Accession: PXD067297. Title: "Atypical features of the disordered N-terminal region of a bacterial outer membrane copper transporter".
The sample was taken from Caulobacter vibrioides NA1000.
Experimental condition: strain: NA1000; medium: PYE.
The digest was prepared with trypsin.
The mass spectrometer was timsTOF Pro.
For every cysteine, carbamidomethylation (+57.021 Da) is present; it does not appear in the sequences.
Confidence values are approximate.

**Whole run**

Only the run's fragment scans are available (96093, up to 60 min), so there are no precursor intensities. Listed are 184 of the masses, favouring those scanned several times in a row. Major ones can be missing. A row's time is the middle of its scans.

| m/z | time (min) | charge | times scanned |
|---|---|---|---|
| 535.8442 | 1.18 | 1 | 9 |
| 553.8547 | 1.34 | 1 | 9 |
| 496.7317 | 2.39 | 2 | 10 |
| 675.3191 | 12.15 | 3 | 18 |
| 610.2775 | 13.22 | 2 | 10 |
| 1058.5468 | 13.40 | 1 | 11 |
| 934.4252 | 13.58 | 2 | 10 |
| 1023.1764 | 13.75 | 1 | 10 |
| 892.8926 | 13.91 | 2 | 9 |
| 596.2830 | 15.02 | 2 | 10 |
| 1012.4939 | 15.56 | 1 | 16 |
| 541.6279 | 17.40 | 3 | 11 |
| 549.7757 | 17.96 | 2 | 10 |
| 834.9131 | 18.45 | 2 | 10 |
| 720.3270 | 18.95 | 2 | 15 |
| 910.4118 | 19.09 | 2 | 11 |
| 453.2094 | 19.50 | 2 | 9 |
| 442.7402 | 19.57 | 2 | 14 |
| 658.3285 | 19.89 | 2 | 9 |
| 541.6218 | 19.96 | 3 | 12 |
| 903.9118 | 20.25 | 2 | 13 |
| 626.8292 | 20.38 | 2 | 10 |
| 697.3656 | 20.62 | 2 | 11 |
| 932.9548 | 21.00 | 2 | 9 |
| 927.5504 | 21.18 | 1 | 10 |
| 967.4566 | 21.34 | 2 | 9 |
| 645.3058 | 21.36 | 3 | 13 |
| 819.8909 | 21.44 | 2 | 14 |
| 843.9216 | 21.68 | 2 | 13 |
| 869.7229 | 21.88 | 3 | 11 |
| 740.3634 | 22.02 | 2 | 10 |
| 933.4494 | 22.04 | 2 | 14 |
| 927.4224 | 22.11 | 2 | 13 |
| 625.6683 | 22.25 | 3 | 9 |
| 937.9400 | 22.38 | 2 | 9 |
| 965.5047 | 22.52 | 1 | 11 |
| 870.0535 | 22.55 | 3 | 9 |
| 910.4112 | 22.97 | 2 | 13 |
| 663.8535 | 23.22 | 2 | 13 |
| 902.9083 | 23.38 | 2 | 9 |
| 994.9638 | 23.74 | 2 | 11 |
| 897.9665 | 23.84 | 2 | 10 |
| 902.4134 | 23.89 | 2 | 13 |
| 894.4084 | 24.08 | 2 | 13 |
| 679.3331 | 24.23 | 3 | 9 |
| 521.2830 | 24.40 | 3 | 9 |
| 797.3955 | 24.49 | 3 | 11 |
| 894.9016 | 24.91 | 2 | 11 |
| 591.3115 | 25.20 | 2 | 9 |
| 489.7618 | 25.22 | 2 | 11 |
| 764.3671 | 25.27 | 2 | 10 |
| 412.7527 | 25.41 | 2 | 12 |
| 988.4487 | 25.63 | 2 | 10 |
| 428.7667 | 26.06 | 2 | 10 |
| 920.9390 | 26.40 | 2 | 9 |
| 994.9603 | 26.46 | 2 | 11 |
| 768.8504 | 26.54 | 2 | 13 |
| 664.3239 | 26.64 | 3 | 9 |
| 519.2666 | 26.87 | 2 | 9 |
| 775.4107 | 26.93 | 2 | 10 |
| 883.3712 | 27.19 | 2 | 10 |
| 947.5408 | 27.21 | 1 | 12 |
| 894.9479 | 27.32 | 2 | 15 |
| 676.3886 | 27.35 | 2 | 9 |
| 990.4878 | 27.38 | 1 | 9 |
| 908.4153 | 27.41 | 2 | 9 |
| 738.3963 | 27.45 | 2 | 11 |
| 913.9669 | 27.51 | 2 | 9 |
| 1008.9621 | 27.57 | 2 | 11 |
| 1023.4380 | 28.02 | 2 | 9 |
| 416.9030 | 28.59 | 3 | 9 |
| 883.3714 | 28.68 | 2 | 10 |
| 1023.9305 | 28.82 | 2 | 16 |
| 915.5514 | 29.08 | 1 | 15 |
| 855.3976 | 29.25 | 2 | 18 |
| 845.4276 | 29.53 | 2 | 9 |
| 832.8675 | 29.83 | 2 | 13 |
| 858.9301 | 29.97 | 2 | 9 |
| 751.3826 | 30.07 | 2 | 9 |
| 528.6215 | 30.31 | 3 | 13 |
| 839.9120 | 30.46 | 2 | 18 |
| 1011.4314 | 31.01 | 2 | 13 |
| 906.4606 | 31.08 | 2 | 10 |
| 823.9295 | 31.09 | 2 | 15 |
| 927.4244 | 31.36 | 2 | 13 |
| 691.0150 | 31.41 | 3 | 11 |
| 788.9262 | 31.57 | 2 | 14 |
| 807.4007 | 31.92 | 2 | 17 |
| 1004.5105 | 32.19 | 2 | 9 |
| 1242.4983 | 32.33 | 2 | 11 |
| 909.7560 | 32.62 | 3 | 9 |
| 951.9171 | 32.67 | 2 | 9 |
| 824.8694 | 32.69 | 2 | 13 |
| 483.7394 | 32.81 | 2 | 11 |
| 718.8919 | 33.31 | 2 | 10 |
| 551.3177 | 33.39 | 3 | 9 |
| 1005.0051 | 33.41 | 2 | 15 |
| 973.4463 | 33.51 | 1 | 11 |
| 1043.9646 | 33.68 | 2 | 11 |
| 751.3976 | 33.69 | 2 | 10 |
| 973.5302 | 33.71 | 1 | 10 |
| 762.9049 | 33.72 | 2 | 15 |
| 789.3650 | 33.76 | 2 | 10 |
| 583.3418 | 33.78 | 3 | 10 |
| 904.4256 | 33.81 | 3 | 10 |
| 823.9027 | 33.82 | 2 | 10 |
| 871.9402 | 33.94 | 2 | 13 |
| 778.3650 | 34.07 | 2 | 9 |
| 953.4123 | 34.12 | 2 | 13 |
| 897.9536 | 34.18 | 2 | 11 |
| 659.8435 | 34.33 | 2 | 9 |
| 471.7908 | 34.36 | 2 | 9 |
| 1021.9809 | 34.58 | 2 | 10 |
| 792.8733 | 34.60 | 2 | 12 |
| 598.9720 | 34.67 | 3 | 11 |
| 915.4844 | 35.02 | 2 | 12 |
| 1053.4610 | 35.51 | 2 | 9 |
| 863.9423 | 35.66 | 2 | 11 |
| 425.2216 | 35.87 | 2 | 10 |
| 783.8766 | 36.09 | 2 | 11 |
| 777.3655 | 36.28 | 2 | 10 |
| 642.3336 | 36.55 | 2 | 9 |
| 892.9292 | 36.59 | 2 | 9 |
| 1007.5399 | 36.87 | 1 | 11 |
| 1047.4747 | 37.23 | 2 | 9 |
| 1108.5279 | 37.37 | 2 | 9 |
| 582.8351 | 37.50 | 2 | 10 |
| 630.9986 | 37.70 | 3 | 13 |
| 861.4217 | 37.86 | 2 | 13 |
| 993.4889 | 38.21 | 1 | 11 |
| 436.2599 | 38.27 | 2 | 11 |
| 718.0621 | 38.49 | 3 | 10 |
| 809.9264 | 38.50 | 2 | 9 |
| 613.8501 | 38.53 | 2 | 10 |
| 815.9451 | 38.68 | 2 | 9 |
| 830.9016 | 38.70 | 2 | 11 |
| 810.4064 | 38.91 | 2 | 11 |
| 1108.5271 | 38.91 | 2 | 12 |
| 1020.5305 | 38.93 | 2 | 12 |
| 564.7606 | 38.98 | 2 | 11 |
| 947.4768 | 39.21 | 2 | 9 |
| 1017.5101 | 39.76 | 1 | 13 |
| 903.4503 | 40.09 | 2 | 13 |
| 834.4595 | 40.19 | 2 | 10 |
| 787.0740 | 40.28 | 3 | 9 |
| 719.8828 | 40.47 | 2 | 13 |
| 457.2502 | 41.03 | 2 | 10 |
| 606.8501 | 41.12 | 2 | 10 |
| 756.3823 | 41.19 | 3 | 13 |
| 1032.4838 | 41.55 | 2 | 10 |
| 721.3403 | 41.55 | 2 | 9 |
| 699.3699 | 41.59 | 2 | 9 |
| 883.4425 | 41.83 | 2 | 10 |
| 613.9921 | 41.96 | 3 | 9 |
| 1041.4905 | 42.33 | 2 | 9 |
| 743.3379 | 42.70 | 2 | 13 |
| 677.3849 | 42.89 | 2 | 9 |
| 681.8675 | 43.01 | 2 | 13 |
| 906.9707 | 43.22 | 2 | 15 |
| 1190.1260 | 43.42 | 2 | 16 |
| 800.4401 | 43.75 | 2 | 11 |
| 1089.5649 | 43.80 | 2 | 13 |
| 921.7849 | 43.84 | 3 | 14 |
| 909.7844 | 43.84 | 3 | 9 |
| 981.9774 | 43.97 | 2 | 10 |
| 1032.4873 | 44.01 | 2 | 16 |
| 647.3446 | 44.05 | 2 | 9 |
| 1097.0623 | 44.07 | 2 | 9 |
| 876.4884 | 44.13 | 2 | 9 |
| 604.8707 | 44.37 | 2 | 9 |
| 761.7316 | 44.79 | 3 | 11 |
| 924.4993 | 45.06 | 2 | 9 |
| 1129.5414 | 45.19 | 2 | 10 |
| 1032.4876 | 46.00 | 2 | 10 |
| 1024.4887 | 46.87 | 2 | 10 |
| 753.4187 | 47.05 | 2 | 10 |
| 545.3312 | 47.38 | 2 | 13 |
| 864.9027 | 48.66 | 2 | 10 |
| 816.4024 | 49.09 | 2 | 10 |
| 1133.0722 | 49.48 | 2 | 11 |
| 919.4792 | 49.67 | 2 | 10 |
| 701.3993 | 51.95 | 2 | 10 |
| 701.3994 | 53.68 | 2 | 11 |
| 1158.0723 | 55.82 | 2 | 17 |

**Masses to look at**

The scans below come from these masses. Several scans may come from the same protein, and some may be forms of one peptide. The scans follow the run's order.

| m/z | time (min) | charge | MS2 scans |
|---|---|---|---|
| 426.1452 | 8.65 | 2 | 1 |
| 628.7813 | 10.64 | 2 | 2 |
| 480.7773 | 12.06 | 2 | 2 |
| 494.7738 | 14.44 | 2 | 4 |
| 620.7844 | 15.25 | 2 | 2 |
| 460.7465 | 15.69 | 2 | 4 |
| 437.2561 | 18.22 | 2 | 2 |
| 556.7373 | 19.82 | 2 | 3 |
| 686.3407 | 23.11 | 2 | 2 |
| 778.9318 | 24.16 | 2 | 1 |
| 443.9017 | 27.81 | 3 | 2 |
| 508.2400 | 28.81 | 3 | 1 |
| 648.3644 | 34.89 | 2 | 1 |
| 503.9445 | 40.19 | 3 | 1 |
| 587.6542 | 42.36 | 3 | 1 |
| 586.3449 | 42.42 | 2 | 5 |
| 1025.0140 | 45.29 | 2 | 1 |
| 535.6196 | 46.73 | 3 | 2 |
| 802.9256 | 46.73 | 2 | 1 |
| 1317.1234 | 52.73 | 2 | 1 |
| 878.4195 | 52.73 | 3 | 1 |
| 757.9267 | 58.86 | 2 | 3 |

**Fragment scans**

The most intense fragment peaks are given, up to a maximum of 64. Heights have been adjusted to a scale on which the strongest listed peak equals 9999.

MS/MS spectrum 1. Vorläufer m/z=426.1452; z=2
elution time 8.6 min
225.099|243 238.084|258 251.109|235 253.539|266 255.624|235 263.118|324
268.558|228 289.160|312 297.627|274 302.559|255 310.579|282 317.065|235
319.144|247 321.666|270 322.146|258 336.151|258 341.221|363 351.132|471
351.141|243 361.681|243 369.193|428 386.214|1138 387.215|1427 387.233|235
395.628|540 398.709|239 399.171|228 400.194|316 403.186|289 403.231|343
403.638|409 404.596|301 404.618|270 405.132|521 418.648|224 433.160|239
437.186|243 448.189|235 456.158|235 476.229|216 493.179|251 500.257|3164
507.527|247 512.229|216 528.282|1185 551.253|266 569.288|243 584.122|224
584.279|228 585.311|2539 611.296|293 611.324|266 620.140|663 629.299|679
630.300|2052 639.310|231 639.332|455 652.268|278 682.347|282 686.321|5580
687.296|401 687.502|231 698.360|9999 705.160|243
Match: none found

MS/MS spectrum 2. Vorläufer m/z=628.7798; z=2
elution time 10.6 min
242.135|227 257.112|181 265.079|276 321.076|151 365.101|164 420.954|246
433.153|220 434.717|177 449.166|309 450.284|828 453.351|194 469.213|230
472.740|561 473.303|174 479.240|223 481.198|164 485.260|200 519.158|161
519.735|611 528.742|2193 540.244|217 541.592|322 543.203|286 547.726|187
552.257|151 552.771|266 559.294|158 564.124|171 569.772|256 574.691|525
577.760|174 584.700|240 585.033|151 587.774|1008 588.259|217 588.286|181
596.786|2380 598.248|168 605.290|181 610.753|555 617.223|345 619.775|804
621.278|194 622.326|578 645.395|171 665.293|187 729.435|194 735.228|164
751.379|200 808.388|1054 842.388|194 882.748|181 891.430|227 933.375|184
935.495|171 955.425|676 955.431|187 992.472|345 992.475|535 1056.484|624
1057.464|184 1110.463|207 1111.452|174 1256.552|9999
Match: AETM(ox)GEGDFRK, probability 99%
From: Aldo/keto reductase family protein (CCNA_03097, A0A0H3CCD3)
Fragment matches: 1256.552 (precursor); 596.786 (precursor-CH4SO²⁺); 528.742 (y(9)²⁺); 808.388 (y(7)); 450.284 (y(3)); 619.775 (precursor-H2O²⁺); 1056.484 (y(9)); 519.735 (y(9)-H2O²⁺); 622.326 (y(5)); 992.475 (y(9)-CH4SO); 617.223 (b(6)-H2O); 449.166 (b(4)); 469.213 (y(8)-H2O²⁺); 891.430 (y(8)-CH4SO); 1110.463 (b(10)); 751.379 (y(6)); 955.431 (y(8))

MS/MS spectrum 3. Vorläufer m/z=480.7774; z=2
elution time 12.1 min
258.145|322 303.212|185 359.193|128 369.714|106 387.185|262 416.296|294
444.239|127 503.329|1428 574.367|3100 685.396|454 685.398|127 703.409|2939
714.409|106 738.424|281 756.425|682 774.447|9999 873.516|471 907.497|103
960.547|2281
Match: SVAEASLKR, probability 99%
From: Aldo/keto reductase family protein (CCNA_03097, A0A0H3CCD3)
Fragment matches: 774.447 (y(7)); 574.367 (y(5)); 703.409 (y(6)); 960.547 (precursor); 503.329 (y(4)); 873.516 (y(8)); 258.145 (b(3)); 416.296 (y(3)); 387.185 (b(4)); 303.212 (y(2)); 359.193 (a(4)); 685.398 (y(6)-H2O)

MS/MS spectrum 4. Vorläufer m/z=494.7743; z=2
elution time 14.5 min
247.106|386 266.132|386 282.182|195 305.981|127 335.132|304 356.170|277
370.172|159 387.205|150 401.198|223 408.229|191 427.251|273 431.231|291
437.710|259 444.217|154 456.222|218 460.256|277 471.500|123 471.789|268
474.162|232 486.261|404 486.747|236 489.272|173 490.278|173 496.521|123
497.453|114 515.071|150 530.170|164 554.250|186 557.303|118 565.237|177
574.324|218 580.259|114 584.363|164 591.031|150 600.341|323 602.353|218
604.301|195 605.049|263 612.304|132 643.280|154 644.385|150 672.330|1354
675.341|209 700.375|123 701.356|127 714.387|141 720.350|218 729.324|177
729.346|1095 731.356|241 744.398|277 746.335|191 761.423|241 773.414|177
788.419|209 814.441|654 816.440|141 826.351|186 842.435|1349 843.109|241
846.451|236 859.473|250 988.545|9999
Match: TRELGDGLK, probability 99%
From: Aldo/keto reductase family protein (CCNA_03097, A0A0H3CCD3)
Fragment matches: 988.545 (precursor); 672.330 (b(6)); 842.435 (b(8)); 729.346 (b(7)); 814.441 (a(8)); 486.261 (precursor-NH3²⁺); 356.170 (b(7)-H2O²⁺); 602.353 (y(6)); 489.272 (y(5)); 370.172 (b(3)-NH3); 387.205 (b(3)); 701.356 (a(7)); 557.303 (b(5))

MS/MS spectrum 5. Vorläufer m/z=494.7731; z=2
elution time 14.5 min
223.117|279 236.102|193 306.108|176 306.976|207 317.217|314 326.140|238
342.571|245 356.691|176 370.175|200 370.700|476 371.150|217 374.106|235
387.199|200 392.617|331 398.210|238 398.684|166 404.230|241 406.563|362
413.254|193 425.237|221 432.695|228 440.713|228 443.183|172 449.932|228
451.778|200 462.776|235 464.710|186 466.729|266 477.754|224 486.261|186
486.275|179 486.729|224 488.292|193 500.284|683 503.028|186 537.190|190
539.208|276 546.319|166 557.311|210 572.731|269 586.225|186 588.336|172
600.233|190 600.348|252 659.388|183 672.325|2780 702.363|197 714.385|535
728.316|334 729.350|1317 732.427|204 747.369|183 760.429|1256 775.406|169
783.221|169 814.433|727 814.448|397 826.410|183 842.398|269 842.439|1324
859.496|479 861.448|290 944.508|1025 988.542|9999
The same precursor as scan 4 and at about the same time. Recurring here: that scan's b(3), b(5), b(6), b(7) and b(8).
Match: TRELGDGLK, probability 98%
From: Aldo/keto reductase family protein (CCNA_03097, A0A0H3CCD3)
Fragment matches: 988.542 (precursor); 672.325 (b(6)); 842.439 (b(8)); 729.350 (b(7)); 500.284 (b(4)); 317.217 (y(3)); 557.311 (b(5)); 370.175 (b(3)-NH3); 387.199 (b(3)); 486.261 (precursor-NH3²⁺)

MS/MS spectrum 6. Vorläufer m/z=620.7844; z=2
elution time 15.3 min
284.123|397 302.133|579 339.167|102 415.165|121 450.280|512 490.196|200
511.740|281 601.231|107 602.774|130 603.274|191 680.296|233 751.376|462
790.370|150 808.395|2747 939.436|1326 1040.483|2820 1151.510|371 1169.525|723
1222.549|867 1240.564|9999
Against scan 2, the neutral mass is about 15.99 Da lighter. Shared peaks include that scan's y(3), y(6) and y(7). Moved by the same mass: scan 2's y(8) to 939.436, y(9) to 1040.483.
Match: AETMGEGDFRK, probability 99%
From: Aldo/keto reductase family protein (CCNA_03097, A0A0H3CCD3)
Fragment matches: 1240.564 (precursor); 1040.483 (y(9)); 808.395 (y(7)); 939.436 (y(8)); 1169.525 (y(10)); 302.133 (b(3)); 450.280 (y(3)); 751.376 (y(6)); 284.123 (b(3)-H2O); 1151.510 (y(10)-H2O); 511.740 (y(9)-H2O²⁺); 490.196 (b(5)); 415.165 (b(4)-H2O); 601.231 (b(6)-H2O)

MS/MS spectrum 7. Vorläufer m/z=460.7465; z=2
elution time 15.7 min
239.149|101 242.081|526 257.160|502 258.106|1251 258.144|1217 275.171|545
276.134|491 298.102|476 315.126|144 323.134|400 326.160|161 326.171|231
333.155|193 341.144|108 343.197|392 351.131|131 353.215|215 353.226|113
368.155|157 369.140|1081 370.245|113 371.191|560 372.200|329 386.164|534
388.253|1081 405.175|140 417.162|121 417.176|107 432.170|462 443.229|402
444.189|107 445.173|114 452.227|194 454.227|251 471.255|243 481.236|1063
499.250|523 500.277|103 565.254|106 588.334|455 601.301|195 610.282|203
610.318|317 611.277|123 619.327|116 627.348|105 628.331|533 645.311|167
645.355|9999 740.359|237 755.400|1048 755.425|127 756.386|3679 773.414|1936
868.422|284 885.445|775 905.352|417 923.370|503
Match: FQGEALQK, probability 99%
From: Aldo/keto reductase family protein (CCNA_03097, A0A0H3CCD3)
Fragment matches: 645.355 (y(6)); 756.386 (y(7)-NH3); 773.414 (y(7)); 258.106 (int. GEA); 258.144 (y(2)-NH3); 388.253 (y(3)); 755.400 (y(7)-H2O); 371.191 (int. GEAL); 275.171 (y(2)); 386.164 (int. QGEA); 628.331 (y(6)-NH3); 257.160 (y(2)-H2O); 276.134 (b(2)); 588.334 (y(5)); 452.227 (precursor-NH3²⁺); 333.155 (b(3)); 315.126 (int. QGE); 445.173 (b(4)-NH3); 370.245 (y(3)-H2O); 444.189 (b(4)-H2O); 627.348 (y(6)-H2O)

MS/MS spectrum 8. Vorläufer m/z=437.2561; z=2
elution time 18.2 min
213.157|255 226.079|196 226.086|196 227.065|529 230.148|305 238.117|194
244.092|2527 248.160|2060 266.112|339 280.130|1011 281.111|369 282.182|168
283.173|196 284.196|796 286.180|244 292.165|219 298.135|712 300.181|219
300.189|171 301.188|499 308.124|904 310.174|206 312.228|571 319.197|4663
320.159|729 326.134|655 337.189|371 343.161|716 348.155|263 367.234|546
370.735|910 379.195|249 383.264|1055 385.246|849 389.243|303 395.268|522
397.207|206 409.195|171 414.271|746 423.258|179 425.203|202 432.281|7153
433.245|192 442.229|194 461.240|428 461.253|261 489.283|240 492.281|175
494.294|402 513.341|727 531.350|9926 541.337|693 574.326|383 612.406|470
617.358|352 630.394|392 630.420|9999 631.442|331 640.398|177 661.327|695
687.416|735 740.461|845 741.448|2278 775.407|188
Match: DQVVIATK, probability 99%
From: Aldo/keto reductase family protein (CCNA_03097, A0A0H3CCD3)
Fragment matches: 630.420 (y(6)); 531.350 (y(5)); 432.281 (y(4)); 319.197 (y(3)); 244.092 (b(2)); 741.448 (y(7)-NH3); 248.160 (y(2)); 383.264 (int. VVIA); 370.735 (y(7)-H2O²⁺); 385.246 (int. VIAT); 740.461 (y(7)-H2O); 284.196 (int. VIA); 414.271 (y(4)-H2O); 513.341 (y(5)-H2O); 343.161 (b(3)); 326.134 (b(3)-NH3); 312.228 (int. VVI); 227.065 (b(2)-NH3); 301.188 (y(3)-H2O); 612.406 (y(6)-H2O); 230.148 (y(2)-H2O); 425.203 (b(4)-NH3); 226.079 (b(2)-H2O); 442.229 (b(4))

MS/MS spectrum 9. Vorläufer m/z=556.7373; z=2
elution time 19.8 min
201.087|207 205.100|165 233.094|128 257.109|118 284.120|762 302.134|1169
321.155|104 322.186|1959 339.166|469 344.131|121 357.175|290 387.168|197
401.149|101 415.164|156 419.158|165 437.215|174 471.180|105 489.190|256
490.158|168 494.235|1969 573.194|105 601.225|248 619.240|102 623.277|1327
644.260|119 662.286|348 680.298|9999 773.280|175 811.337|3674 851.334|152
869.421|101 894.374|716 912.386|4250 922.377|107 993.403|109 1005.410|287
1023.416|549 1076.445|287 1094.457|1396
Relative to scan 6, this peptide measures about 128.09 Da lighter. Recurring here: that scan's b(3). Shifted by that mass: that scan's y(3) to 322.186 (y(2) here), y(6) to 623.277 (y(5) here), y(7) to 680.298 (y(6) here), y(8) to 811.337 (y(7) here), y(9) to 912.386 (y(8) here).
Match: AETMGEGDFR, probability 99%
From: Aldo/keto reductase family protein (CCNA_03097, A0A0H3CCD3)
Fragment matches: 680.298 (y(6)); 912.386 (y(8)); 811.337 (y(7)); 494.235 (y(4)); 322.186 (y(2)); 623.277 (y(5)); 302.134 (b(3)); 894.374 (y(8)-H2O); 1023.416 (y(9)-H2O); 662.286 (y(6)-H2O); 601.225 (b(6)-H2O); 201.087 (b(2)); 773.280 (b(8)-H2O); 437.215 (y(3)); 205.100 (int. TM-CO); 419.158 (int. ETMG); 415.164 (b(4)-H2O); 233.094 (int. TM); 619.240 (b(6))

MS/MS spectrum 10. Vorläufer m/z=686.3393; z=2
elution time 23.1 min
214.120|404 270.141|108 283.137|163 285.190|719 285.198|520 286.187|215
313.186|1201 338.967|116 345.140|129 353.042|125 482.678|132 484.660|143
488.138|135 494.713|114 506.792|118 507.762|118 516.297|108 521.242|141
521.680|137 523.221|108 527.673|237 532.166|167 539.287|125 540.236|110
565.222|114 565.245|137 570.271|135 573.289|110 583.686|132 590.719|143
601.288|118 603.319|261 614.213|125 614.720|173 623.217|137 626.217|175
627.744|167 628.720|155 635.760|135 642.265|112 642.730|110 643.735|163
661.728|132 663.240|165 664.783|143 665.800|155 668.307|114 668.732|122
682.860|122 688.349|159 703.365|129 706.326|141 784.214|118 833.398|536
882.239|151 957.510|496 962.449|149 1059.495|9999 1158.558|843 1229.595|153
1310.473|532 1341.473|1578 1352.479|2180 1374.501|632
Match: AAAVPETEIEGER, probability 99%
From: Aldo/keto reductase family protein (CCNA_03097, A0A0H3CCD3)
Fragment matches: 1059.495 (y(9)); 313.186 (b(4)); 1158.558 (y(10)); 285.190 (a(4)); 833.398 (y(7)); 214.120 (b(3)); 603.319 (y(5)); 1229.595 (y(11)); 962.449 (y(8)); 521.242 (y(9)-H2O²⁺); 539.287 (b(6))

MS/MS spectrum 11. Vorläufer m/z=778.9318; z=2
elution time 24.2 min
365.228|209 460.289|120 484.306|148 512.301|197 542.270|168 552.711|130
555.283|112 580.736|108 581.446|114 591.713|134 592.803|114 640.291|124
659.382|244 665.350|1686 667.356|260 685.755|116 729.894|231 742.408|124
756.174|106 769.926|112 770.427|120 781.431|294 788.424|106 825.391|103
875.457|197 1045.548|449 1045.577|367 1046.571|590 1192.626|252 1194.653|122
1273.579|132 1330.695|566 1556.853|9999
Match: VKHFGLSEAGAATIR, probability 99%
From: Aldo/keto reductase family protein (CCNA_03097, A0A0H3CCD3)
Fragment matches: 1556.853 (precursor); 665.350 (y(13)²⁺); 1045.577 (y(11)); 1192.626 (y(12)); 659.382 (y(7)); 365.228 (b(3)); 512.301 (b(4)); 875.457 (y(9)); 484.306 (a(4)); 460.289 (y(4)); 770.427 (precursor-NH3²⁺); 769.926 (precursor-H2O²⁺); 788.424 (y(8))

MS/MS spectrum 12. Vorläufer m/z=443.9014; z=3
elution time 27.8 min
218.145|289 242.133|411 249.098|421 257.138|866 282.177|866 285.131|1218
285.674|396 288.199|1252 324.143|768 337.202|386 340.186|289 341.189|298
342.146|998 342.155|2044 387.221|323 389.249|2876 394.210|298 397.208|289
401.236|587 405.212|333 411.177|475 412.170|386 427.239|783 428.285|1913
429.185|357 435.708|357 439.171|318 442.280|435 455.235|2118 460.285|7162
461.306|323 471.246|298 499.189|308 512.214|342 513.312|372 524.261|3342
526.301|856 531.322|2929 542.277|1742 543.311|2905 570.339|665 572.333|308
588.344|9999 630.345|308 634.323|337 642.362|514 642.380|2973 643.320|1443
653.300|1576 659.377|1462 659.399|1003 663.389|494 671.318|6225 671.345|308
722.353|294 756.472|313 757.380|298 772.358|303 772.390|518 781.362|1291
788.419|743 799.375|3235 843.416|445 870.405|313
Relative to scan 11, the neutral mass is about 227.17 Da lighter. Shared peaks include that scan's y(4), y(7) and y(8). Moved by the same mass: scan 11's b(4) to 285.131 (b(2) here).
Match: HFGLSEAGAATIR, probability 99%
From: Aldo/keto reductase family protein (CCNA_03097, A0A0H3CCD3)
Fragment matches: 588.344 (y(6)); 460.285 (y(4)); 671.318 (b(6)); 524.261 (b(5)-H2O); 799.375 (b(8)); 531.322 (y(5)); 389.249 (y(3)); 455.235 (b(4)); 342.155 (b(3)); 542.277 (b(5)); 653.300 (b(6)-H2O); 659.377 (y(7)); 643.320 (a(6)); 781.362 (b(8)-H2O); 288.199 (y(2)); 285.131 (b(2)); 257.138 (a(2)); 427.239 (a(4)); 324.143 (b(3)-H2O); 788.419 (y(8)); 570.339 (y(6)-H2O); 642.362 (y(7)-NH3); 442.280 (y(4)-H2O); 285.674 (y(6)-H2O²⁺); 513.312 (y(5)-H2O); 435.708 (b(9)²⁺); 405.212 (int. FGLS); 870.405 (b(9))

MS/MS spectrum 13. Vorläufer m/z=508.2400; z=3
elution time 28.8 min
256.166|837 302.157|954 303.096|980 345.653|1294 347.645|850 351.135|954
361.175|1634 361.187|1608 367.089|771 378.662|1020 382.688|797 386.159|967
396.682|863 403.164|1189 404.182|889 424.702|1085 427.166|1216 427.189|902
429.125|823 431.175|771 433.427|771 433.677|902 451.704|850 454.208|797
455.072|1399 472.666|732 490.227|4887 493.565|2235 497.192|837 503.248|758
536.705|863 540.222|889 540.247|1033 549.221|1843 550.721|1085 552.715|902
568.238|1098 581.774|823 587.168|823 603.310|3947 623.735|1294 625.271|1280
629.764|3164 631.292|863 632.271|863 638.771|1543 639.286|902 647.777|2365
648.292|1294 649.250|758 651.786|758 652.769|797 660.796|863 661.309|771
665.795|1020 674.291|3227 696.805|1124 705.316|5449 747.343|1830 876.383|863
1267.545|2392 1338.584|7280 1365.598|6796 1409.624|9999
Match: IAAAVPETEIEGER + a calcium ion in place of two protons (+37.947 Da) (site open), probability 90%
From: Aldo/keto reductase family protein (CCNA_03097, A0A0H3CCD3)
Fragment matches: 1409.624 (y(13)); 1338.584 (y(12)); 705.316 (y(13)²⁺); 490.227 (y(4)); 603.310 (y(5)); 1267.545 (y(11)); 549.221 (y(9)²⁺); 361.187 (y(3)); 625.271 (y(11)-H2O²⁺); 696.805 (y(13)-NH3²⁺); 302.157 (y(5)²⁺); 540.222 (y(9)-H2O²⁺); 660.796 (y(12)-H2O²⁺); 256.166 (b(3))

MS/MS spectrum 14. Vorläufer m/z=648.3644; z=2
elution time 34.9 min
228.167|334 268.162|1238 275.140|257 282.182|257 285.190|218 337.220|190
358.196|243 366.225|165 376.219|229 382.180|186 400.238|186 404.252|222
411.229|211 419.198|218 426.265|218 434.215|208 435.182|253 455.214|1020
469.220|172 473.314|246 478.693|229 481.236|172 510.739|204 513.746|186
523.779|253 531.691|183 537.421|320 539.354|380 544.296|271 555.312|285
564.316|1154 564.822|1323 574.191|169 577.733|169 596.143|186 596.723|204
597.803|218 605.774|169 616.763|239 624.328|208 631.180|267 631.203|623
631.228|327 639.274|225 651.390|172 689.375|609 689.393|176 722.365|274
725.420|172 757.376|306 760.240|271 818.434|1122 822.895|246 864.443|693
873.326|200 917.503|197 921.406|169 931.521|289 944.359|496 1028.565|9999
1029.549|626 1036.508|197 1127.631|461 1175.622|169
Match: PAVPIEDVAGTVK, probability 99%
From: Aldo/keto reductase family protein (CCNA_03097, A0A0H3CCD3)
Fragment matches: 1028.565 (y(10)); 564.822 (y(11)²⁺+i); 268.162 (b(3)); 564.316 (y(11)²⁺); 818.434 (y(8)); 455.214 (int. PIED); 689.375 (y(7)); 1127.631 (y(11)); 931.521 (y(9)); 555.312 (y(11)-H2O²⁺); 722.365 (b(7)); 404.252 (y(4))

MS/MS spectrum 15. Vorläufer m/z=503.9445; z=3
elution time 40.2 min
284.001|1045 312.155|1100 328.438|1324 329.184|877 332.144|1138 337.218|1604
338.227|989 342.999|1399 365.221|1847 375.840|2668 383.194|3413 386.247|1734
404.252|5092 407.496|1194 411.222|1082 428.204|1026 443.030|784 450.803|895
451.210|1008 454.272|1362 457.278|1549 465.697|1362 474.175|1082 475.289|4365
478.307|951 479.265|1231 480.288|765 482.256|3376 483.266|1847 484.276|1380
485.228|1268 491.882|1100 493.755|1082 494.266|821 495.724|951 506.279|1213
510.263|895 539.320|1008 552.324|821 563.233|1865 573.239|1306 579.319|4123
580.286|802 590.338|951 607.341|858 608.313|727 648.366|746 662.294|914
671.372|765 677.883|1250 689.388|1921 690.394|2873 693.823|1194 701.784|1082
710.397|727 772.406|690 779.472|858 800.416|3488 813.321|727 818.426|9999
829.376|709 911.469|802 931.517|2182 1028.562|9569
Compared with scan 14, this peptide measures about 214.10 Da heavier. Recurring here: scan 14's y(4), y(7), y(8), y(9) and y(10). Shifted by that mass: that scan's b(3) to 482.256 (b(5) here).
Match: VDPAVPIEDVAGTVK, probability 99%
From: Aldo/keto reductase family protein (CCNA_03097, A0A0H3CCD3)
Fragment matches: 818.426 (y(8)); 1028.562 (y(10)); 404.252 (y(4)); 475.289 (y(5)); 579.319 (b(6)); 800.416 (y(8)-H2O); 383.194 (b(4)); 482.256 (b(5)); 931.517 (y(9)); 689.388 (y(7)); 365.221 (int. PAVP); 386.247 (y(4)-H2O); 457.278 (y(5)-H2O); 506.279 (y(10)-NH3²⁺); 312.155 (b(3)); 478.307 (int. PAVPI); 329.184 (int. VAGT); 671.372 (y(7)-H2O); 648.366 (y(13)²⁺)

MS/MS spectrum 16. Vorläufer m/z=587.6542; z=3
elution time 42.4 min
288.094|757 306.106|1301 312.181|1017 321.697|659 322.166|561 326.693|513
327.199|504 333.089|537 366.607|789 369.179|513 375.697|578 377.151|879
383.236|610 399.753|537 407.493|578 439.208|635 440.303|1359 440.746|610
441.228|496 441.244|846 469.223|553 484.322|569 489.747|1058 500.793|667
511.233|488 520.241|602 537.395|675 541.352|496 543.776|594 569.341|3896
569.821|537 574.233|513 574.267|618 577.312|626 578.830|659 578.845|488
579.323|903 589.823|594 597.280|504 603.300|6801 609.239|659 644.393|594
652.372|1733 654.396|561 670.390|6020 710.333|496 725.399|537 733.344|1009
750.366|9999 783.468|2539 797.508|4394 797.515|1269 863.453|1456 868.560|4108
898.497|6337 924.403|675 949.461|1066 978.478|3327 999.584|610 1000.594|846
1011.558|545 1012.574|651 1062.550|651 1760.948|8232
Match: RLGIETIDLFYQHR, probability 99%
From: Aldo/keto reductase family protein (CCNA_03097, A0A0H3CCD3)
Fragment matches: 750.366 (y(5)); 1760.948 (precursor); 603.300 (y(4)); 898.497 (b(8)); 670.390 (b(6)); 569.341 (b(5)); 978.478 (y(7)); 783.468 (b(7)); 652.372 (b(6)-H2O); 863.453 (y(6)); 440.303 (b(4)); 489.747 (y(7)²⁺); 312.181 (y(2)); 733.344 (y(5)-NH3); 441.244 (b(8)-NH3²⁺); 383.236 (b(7)-H2O²⁺); 440.746 (b(8)-H2O²⁺); 725.399 (b(12)²⁺); 326.693 (b(6)-H2O²⁺)

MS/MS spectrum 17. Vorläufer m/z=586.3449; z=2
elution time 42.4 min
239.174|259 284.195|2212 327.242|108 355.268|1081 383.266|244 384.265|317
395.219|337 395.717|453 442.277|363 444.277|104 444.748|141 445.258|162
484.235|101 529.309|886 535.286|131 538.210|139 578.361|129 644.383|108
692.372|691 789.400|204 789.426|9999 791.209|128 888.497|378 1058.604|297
Match: IGLVPYSPLGR, probability 99%
From: Aldo/keto reductase family protein (CCNA_03097, A0A0H3CCD3)
Fragment matches: 789.426 (y(7)); 284.195 (b(3)); 355.268 (a(4)); 529.309 (y(5)); 692.372 (y(6)); 888.497 (y(8)); 442.277 (y(4)); 395.219 (y(7)²⁺); 1058.604 (y(10)); 383.266 (b(4)); 444.748 (y(8)²⁺)

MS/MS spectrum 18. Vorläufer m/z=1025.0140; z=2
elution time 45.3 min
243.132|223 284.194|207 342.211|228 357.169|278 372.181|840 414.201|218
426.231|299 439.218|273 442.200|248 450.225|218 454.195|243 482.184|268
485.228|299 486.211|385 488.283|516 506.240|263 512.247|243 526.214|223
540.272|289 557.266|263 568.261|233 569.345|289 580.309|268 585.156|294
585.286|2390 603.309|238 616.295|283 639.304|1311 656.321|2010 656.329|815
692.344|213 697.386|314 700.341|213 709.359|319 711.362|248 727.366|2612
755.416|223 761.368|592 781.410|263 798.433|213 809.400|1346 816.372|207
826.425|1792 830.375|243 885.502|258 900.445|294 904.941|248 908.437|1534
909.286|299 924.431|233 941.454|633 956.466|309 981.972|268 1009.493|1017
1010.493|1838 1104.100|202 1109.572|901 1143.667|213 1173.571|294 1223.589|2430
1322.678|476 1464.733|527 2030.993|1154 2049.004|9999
Match: LEENVAAVDVTFSADELAR, probability 99%
From: Aldo/keto reductase family protein (CCNA_03097, A0A0H3CCD3)
Fragment matches: 2049.004 (precursor); 727.366 (b(7)); 1223.589 (y(11)); 585.286 (b(5)); 656.321 (b(6)); 826.425 (b(8)); 908.437 (y(8)); 809.400 (b(8)-NH3); 639.304 (b(6)-NH3); 1009.493 (y(9)); 372.181 (b(3)); 656.329 (y(6)-H2O); 941.454 (b(9)); 761.368 (y(7)); 1464.733 (y(14)); 488.283 (y(4)); 1322.678 (y(12)); 486.211 (b(4)); 709.359 (b(7)-H2O); 603.309 (y(5)); 568.261 (b(5)-NH3); 924.431 (b(9)-NH3); 342.211 (y(3)-NH3); 243.132 (b(2)); 798.433 (a(8))

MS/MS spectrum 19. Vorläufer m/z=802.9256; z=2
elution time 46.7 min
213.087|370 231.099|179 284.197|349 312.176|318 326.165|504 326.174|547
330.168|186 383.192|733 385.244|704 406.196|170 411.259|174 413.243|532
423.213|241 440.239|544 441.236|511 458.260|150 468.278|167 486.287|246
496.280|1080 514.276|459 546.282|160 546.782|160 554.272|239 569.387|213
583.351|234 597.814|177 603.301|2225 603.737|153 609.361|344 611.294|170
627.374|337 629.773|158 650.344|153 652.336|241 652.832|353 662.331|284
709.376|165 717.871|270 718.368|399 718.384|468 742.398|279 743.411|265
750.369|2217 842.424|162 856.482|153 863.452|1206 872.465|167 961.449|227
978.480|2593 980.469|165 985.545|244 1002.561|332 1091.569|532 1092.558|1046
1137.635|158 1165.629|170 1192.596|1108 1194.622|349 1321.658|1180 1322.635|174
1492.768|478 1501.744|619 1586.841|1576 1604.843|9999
Against scan 16, this peptide measures about 156.10 Da lighter. Shared peaks include that scan's y(2), y(4), y(5), y(6) and y(7). Moved by the same mass: scan 16's b(4) to 284.197 (b(3) here), b(5) to 413.243 (b(4) here), b(7) to 627.374 (b(6) here), b(8) to 742.398 (b(7) here).
Match: LGIETIDLFYQHR, probability 99%
From: Aldo/keto reductase family protein (CCNA_03097, A0A0H3CCD3)
Fragment matches: 1604.843 (precursor); 978.480 (y(7)); 603.301 (y(4)); 750.369 (y(5)); 863.452 (y(6)); 1321.658 (y(10)); 1192.596 (y(9)); 496.280 (b(5)-H2O); 385.244 (a(4)); 440.239 (y(3)); 413.243 (b(4)); 1091.569 (y(8)); 718.368 (y(11)²⁺+i); 213.087 (int. ET-H2O); 652.832 (y(10)-H2O²⁺+i); 284.197 (b(3)); 609.361 (b(6)-H2O); 627.374 (b(6)); 1002.561 (b(9)); 312.176 (y(2)); 742.398 (b(7)); 717.871 (y(11)²⁺); 423.213 (y(3)-NH3); 652.336 (y(10)-H2O²⁺); 961.449 (y(7)-NH3); 330.168 (int. TID); 231.099 (int. ET); 1165.629 (b(10)); 546.282 (y(8)²⁺); 546.782 (y(8)²⁺+i)

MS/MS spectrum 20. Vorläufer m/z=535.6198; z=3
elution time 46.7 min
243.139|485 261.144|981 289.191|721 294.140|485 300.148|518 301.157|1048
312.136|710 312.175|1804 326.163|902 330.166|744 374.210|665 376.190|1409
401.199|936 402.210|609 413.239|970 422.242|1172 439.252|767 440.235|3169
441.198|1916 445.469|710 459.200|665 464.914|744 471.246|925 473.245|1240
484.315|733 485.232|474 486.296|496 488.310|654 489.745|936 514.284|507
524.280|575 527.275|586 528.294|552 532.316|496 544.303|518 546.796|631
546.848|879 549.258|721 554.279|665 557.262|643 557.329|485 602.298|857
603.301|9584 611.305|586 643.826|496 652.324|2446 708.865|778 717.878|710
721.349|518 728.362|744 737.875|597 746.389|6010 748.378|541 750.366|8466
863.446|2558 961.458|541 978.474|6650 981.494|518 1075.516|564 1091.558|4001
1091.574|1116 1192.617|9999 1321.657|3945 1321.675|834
Same neutral mass as scan 19, in a different charge state and at about the same time. Shared peaks include scan 19's y(4), y(5), y(6), y(7), y(8), y(9), y(10) and y(11)²⁺.
Match: LGIETIDLFYQHR, probability 99%
From: Aldo/keto reductase family protein (CCNA_03097, A0A0H3CCD3)
Fragment matches: 1192.617 (y(9)); 603.301 (y(4)); 750.366 (y(5)); 978.474 (y(7)); 746.389 (y(12)²⁺); 1091.558 (y(8)); 1321.657 (y(10)); 440.235 (y(3)); 863.446 (y(6)); 652.324 (y(10)-H2O²⁺); 312.175 (y(2)); 413.239 (b(4)); 401.199 (int. GIET); 489.745 (y(7)²⁺); 708.865 (y(11)-H2O²⁺); 330.166 (int. TID); 717.878 (y(11)²⁺); 737.875 (y(12)-NH3²⁺); 961.458 (y(7)-NH3); 514.284 (b(5))

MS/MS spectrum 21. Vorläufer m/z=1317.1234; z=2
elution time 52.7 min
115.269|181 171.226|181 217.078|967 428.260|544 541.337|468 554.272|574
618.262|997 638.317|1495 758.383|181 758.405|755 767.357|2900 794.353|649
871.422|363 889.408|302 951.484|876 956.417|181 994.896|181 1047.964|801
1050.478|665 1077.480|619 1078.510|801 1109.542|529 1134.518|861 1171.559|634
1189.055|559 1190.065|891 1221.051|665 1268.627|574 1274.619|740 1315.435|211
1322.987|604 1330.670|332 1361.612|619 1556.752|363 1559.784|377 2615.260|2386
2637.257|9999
Match: VSAIGLGCMGMGQVYGTALETGDAFK, probability 90%
From: Aldo/keto reductase family protein (CCNA_03097, A0A0H3CCD3)
Fragment matches: 767.357 (y(7)); 638.317 (y(6)); 951.484 (y(9)); 1134.518 (b(12)); 1077.480 (b(11)); 1361.612 (b(14)); 1109.542 (y(11)); 541.337 (b(6)); 871.422 (b(9)-H2O); 1556.752 (y(15)); 758.383 (b(8))

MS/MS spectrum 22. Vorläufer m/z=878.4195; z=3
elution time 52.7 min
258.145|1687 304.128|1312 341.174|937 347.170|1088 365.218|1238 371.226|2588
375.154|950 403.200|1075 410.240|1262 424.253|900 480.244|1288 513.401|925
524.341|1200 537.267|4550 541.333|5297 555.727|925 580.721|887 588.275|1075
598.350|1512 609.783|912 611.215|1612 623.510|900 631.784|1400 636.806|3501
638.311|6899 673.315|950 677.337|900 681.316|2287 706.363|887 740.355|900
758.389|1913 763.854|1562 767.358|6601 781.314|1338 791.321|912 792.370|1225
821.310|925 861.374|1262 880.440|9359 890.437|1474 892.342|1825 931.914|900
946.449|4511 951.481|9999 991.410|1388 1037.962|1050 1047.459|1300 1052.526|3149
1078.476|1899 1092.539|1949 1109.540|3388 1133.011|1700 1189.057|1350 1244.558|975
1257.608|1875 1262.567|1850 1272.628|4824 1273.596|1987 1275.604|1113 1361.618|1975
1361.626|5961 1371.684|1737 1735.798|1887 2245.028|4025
Same neutral mass as scan 21, at another charge and at about the same time. Shared peaks include that scan's b(6), b(8), b(14), y(6), y(7), y(9) and y(11).
Match: VSAIGLGCMGMGQVYGTALETGDAFK, probability 99%
From: Aldo/keto reductase family protein (CCNA_03097, A0A0H3CCD3)
Fragment matches: 951.481 (y(9)); 880.440 (y(8)); 638.311 (y(6)); 767.358 (y(7)); 1361.626 (b(14)); 541.333 (b(6)); 1272.628 (y(12)); 537.267 (y(5)); 946.449 (b(10)); 2245.028 (y(22)-H2O); 636.806 (y(12)²⁺); 1109.540 (y(11)); 1052.526 (y(10)); 371.226 (b(4)); 1092.539 (y(11)-NH3); 758.389 (b(8)); 1735.798 (b(18)-H2O); 1262.567 (b(13)); 1371.684 (y(13)); 258.145 (b(3)); 598.350 (b(7)); 480.244 (y(4)); 410.240 (b(5)-H2O); 365.218 (y(3)); 1037.962 (y(20)-H2O²⁺); 1244.558 (b(13)-H2O); 677.337 (y(13)-H2O²⁺)

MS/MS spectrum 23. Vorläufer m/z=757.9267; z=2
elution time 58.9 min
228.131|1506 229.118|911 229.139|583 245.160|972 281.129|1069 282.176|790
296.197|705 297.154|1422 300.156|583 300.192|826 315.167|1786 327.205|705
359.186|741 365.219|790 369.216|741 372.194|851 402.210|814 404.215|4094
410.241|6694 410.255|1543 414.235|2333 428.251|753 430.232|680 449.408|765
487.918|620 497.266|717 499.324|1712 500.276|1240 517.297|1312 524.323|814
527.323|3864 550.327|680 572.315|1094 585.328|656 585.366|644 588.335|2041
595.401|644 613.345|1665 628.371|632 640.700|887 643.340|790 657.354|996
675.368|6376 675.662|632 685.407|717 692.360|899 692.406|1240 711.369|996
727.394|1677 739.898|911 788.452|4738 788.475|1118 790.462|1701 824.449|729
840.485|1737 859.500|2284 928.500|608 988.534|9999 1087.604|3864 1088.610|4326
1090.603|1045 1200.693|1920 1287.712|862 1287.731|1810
Match: NLSLVEALSAIAADK, probability 99%
From: Aldo/keto reductase family protein (CCNA_03097, A0A0H3CCD3)
Fragment matches: 988.534 (y(10)); 410.241 (b(4)-H2O); 675.368 (y(7)); 788.452 (y(8)); 1088.610 (y(11)+i); 404.215 (y(4)); 527.323 (b(5)); 1087.604 (y(11)); 859.500 (y(9)); 588.335 (y(6)); 1200.693 (y(12)); 315.167 (b(3)); 840.485 (b(8)); 499.324 (a(5)); 727.394 (b(7)); 228.131 (b(2)); 297.154 (b(3)-H2O); 517.297 (y(5)); 500.276 (y(5)-NH3); 657.354 (y(7)-H2O); 229.118 (int. VE); 1287.712 (y(13)); 300.192 (int. SLV); 428.251 (b(4)); 327.205 (int. AIAA); 300.156 (int. VEA)

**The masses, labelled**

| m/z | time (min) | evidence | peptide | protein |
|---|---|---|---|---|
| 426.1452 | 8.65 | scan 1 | unknown | - |
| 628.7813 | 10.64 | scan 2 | AETM(ox)GEGDFRK | Aldo/keto reductase family protein (A0A0H3CCD3) |
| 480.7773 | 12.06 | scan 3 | SVAEASLKR | Aldo/keto reductase family protein (A0A0H3CCD3) |
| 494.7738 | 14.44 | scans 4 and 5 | TRELGDGLK | Aldo/keto reductase family protein (A0A0H3CCD3) |
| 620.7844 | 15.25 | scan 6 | AETMGEGDFRK | Aldo/keto reductase family protein (A0A0H3CCD3) |
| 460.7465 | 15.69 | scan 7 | FQGEALQK | Aldo/keto reductase family protein (A0A0H3CCD3) |
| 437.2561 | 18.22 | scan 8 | DQVVIATK | Aldo/keto reductase family protein (A0A0H3CCD3) |
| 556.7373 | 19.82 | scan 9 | AETMGEGDFR | Aldo/keto reductase family protein (A0A0H3CCD3) |
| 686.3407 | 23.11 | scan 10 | AAAVPETEIEGER | Aldo/keto reductase family protein (A0A0H3CCD3) |
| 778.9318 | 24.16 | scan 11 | VKHFGLSEAGAATIR | Aldo/keto reductase family protein (A0A0H3CCD3) |
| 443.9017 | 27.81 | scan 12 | HFGLSEAGAATIR | Aldo/keto reductase family protein (A0A0H3CCD3) |
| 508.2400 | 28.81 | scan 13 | IAAAVPETEIEGER and a calcium ion in place of two protons (+37.947 Da), position not fixed by the fragments | Aldo/keto reductase family protein (A0A0H3CCD3) |
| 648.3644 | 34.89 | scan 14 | PAVPIEDVAGTVK | Aldo/keto reductase family protein (A0A0H3CCD3) |
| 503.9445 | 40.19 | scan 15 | VDPAVPIEDVAGTVK | Aldo/keto reductase family protein (A0A0H3CCD3) |
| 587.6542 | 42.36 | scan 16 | RLGIETIDLFYQHR | Aldo/keto reductase family protein (A0A0H3CCD3) |
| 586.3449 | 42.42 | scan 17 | IGLVPYSPLGR | Aldo/keto reductase family protein (A0A0H3CCD3) |
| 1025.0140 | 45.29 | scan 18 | LEENVAAVDVTFSADELAR | Aldo/keto reductase family protein (A0A0H3CCD3) |
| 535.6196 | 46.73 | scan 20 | LGIETIDLFYQHR | Aldo/keto reductase family protein (A0A0H3CCD3) |
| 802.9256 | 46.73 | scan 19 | LGIETIDLFYQHR | Aldo/keto reductase family protein (A0A0H3CCD3) |
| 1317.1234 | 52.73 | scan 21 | VSAIGLGCMGMGQVYGTALETGDAFK | Aldo/keto reductase family protein (A0A0H3CCD3) |
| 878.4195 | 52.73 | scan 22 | VSAIGLGCMGMGQVYGTALETGDAFK | Aldo/keto reductase family protein (A0A0H3CCD3) |
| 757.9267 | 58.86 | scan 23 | NLSLVEALSAIAADK | Aldo/keto reductase family protein (A0A0H3CCD3) |

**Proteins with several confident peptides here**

- Scans 2, 3, 4, 5, 6, 7, 8, 9, 10, 11, 12, 13, 14, 15, 16, 17, 18, 19, 20, 21, 22 and 23: 18 peptides of Aldo/keto reductase family protein (CCNA_03097, A0A0H3CCD3). These scans cover residues 3-37, 74-81, 110-146, 154-168, 203-213, 222-232, 237-259 and 290-322 of its 333 residues.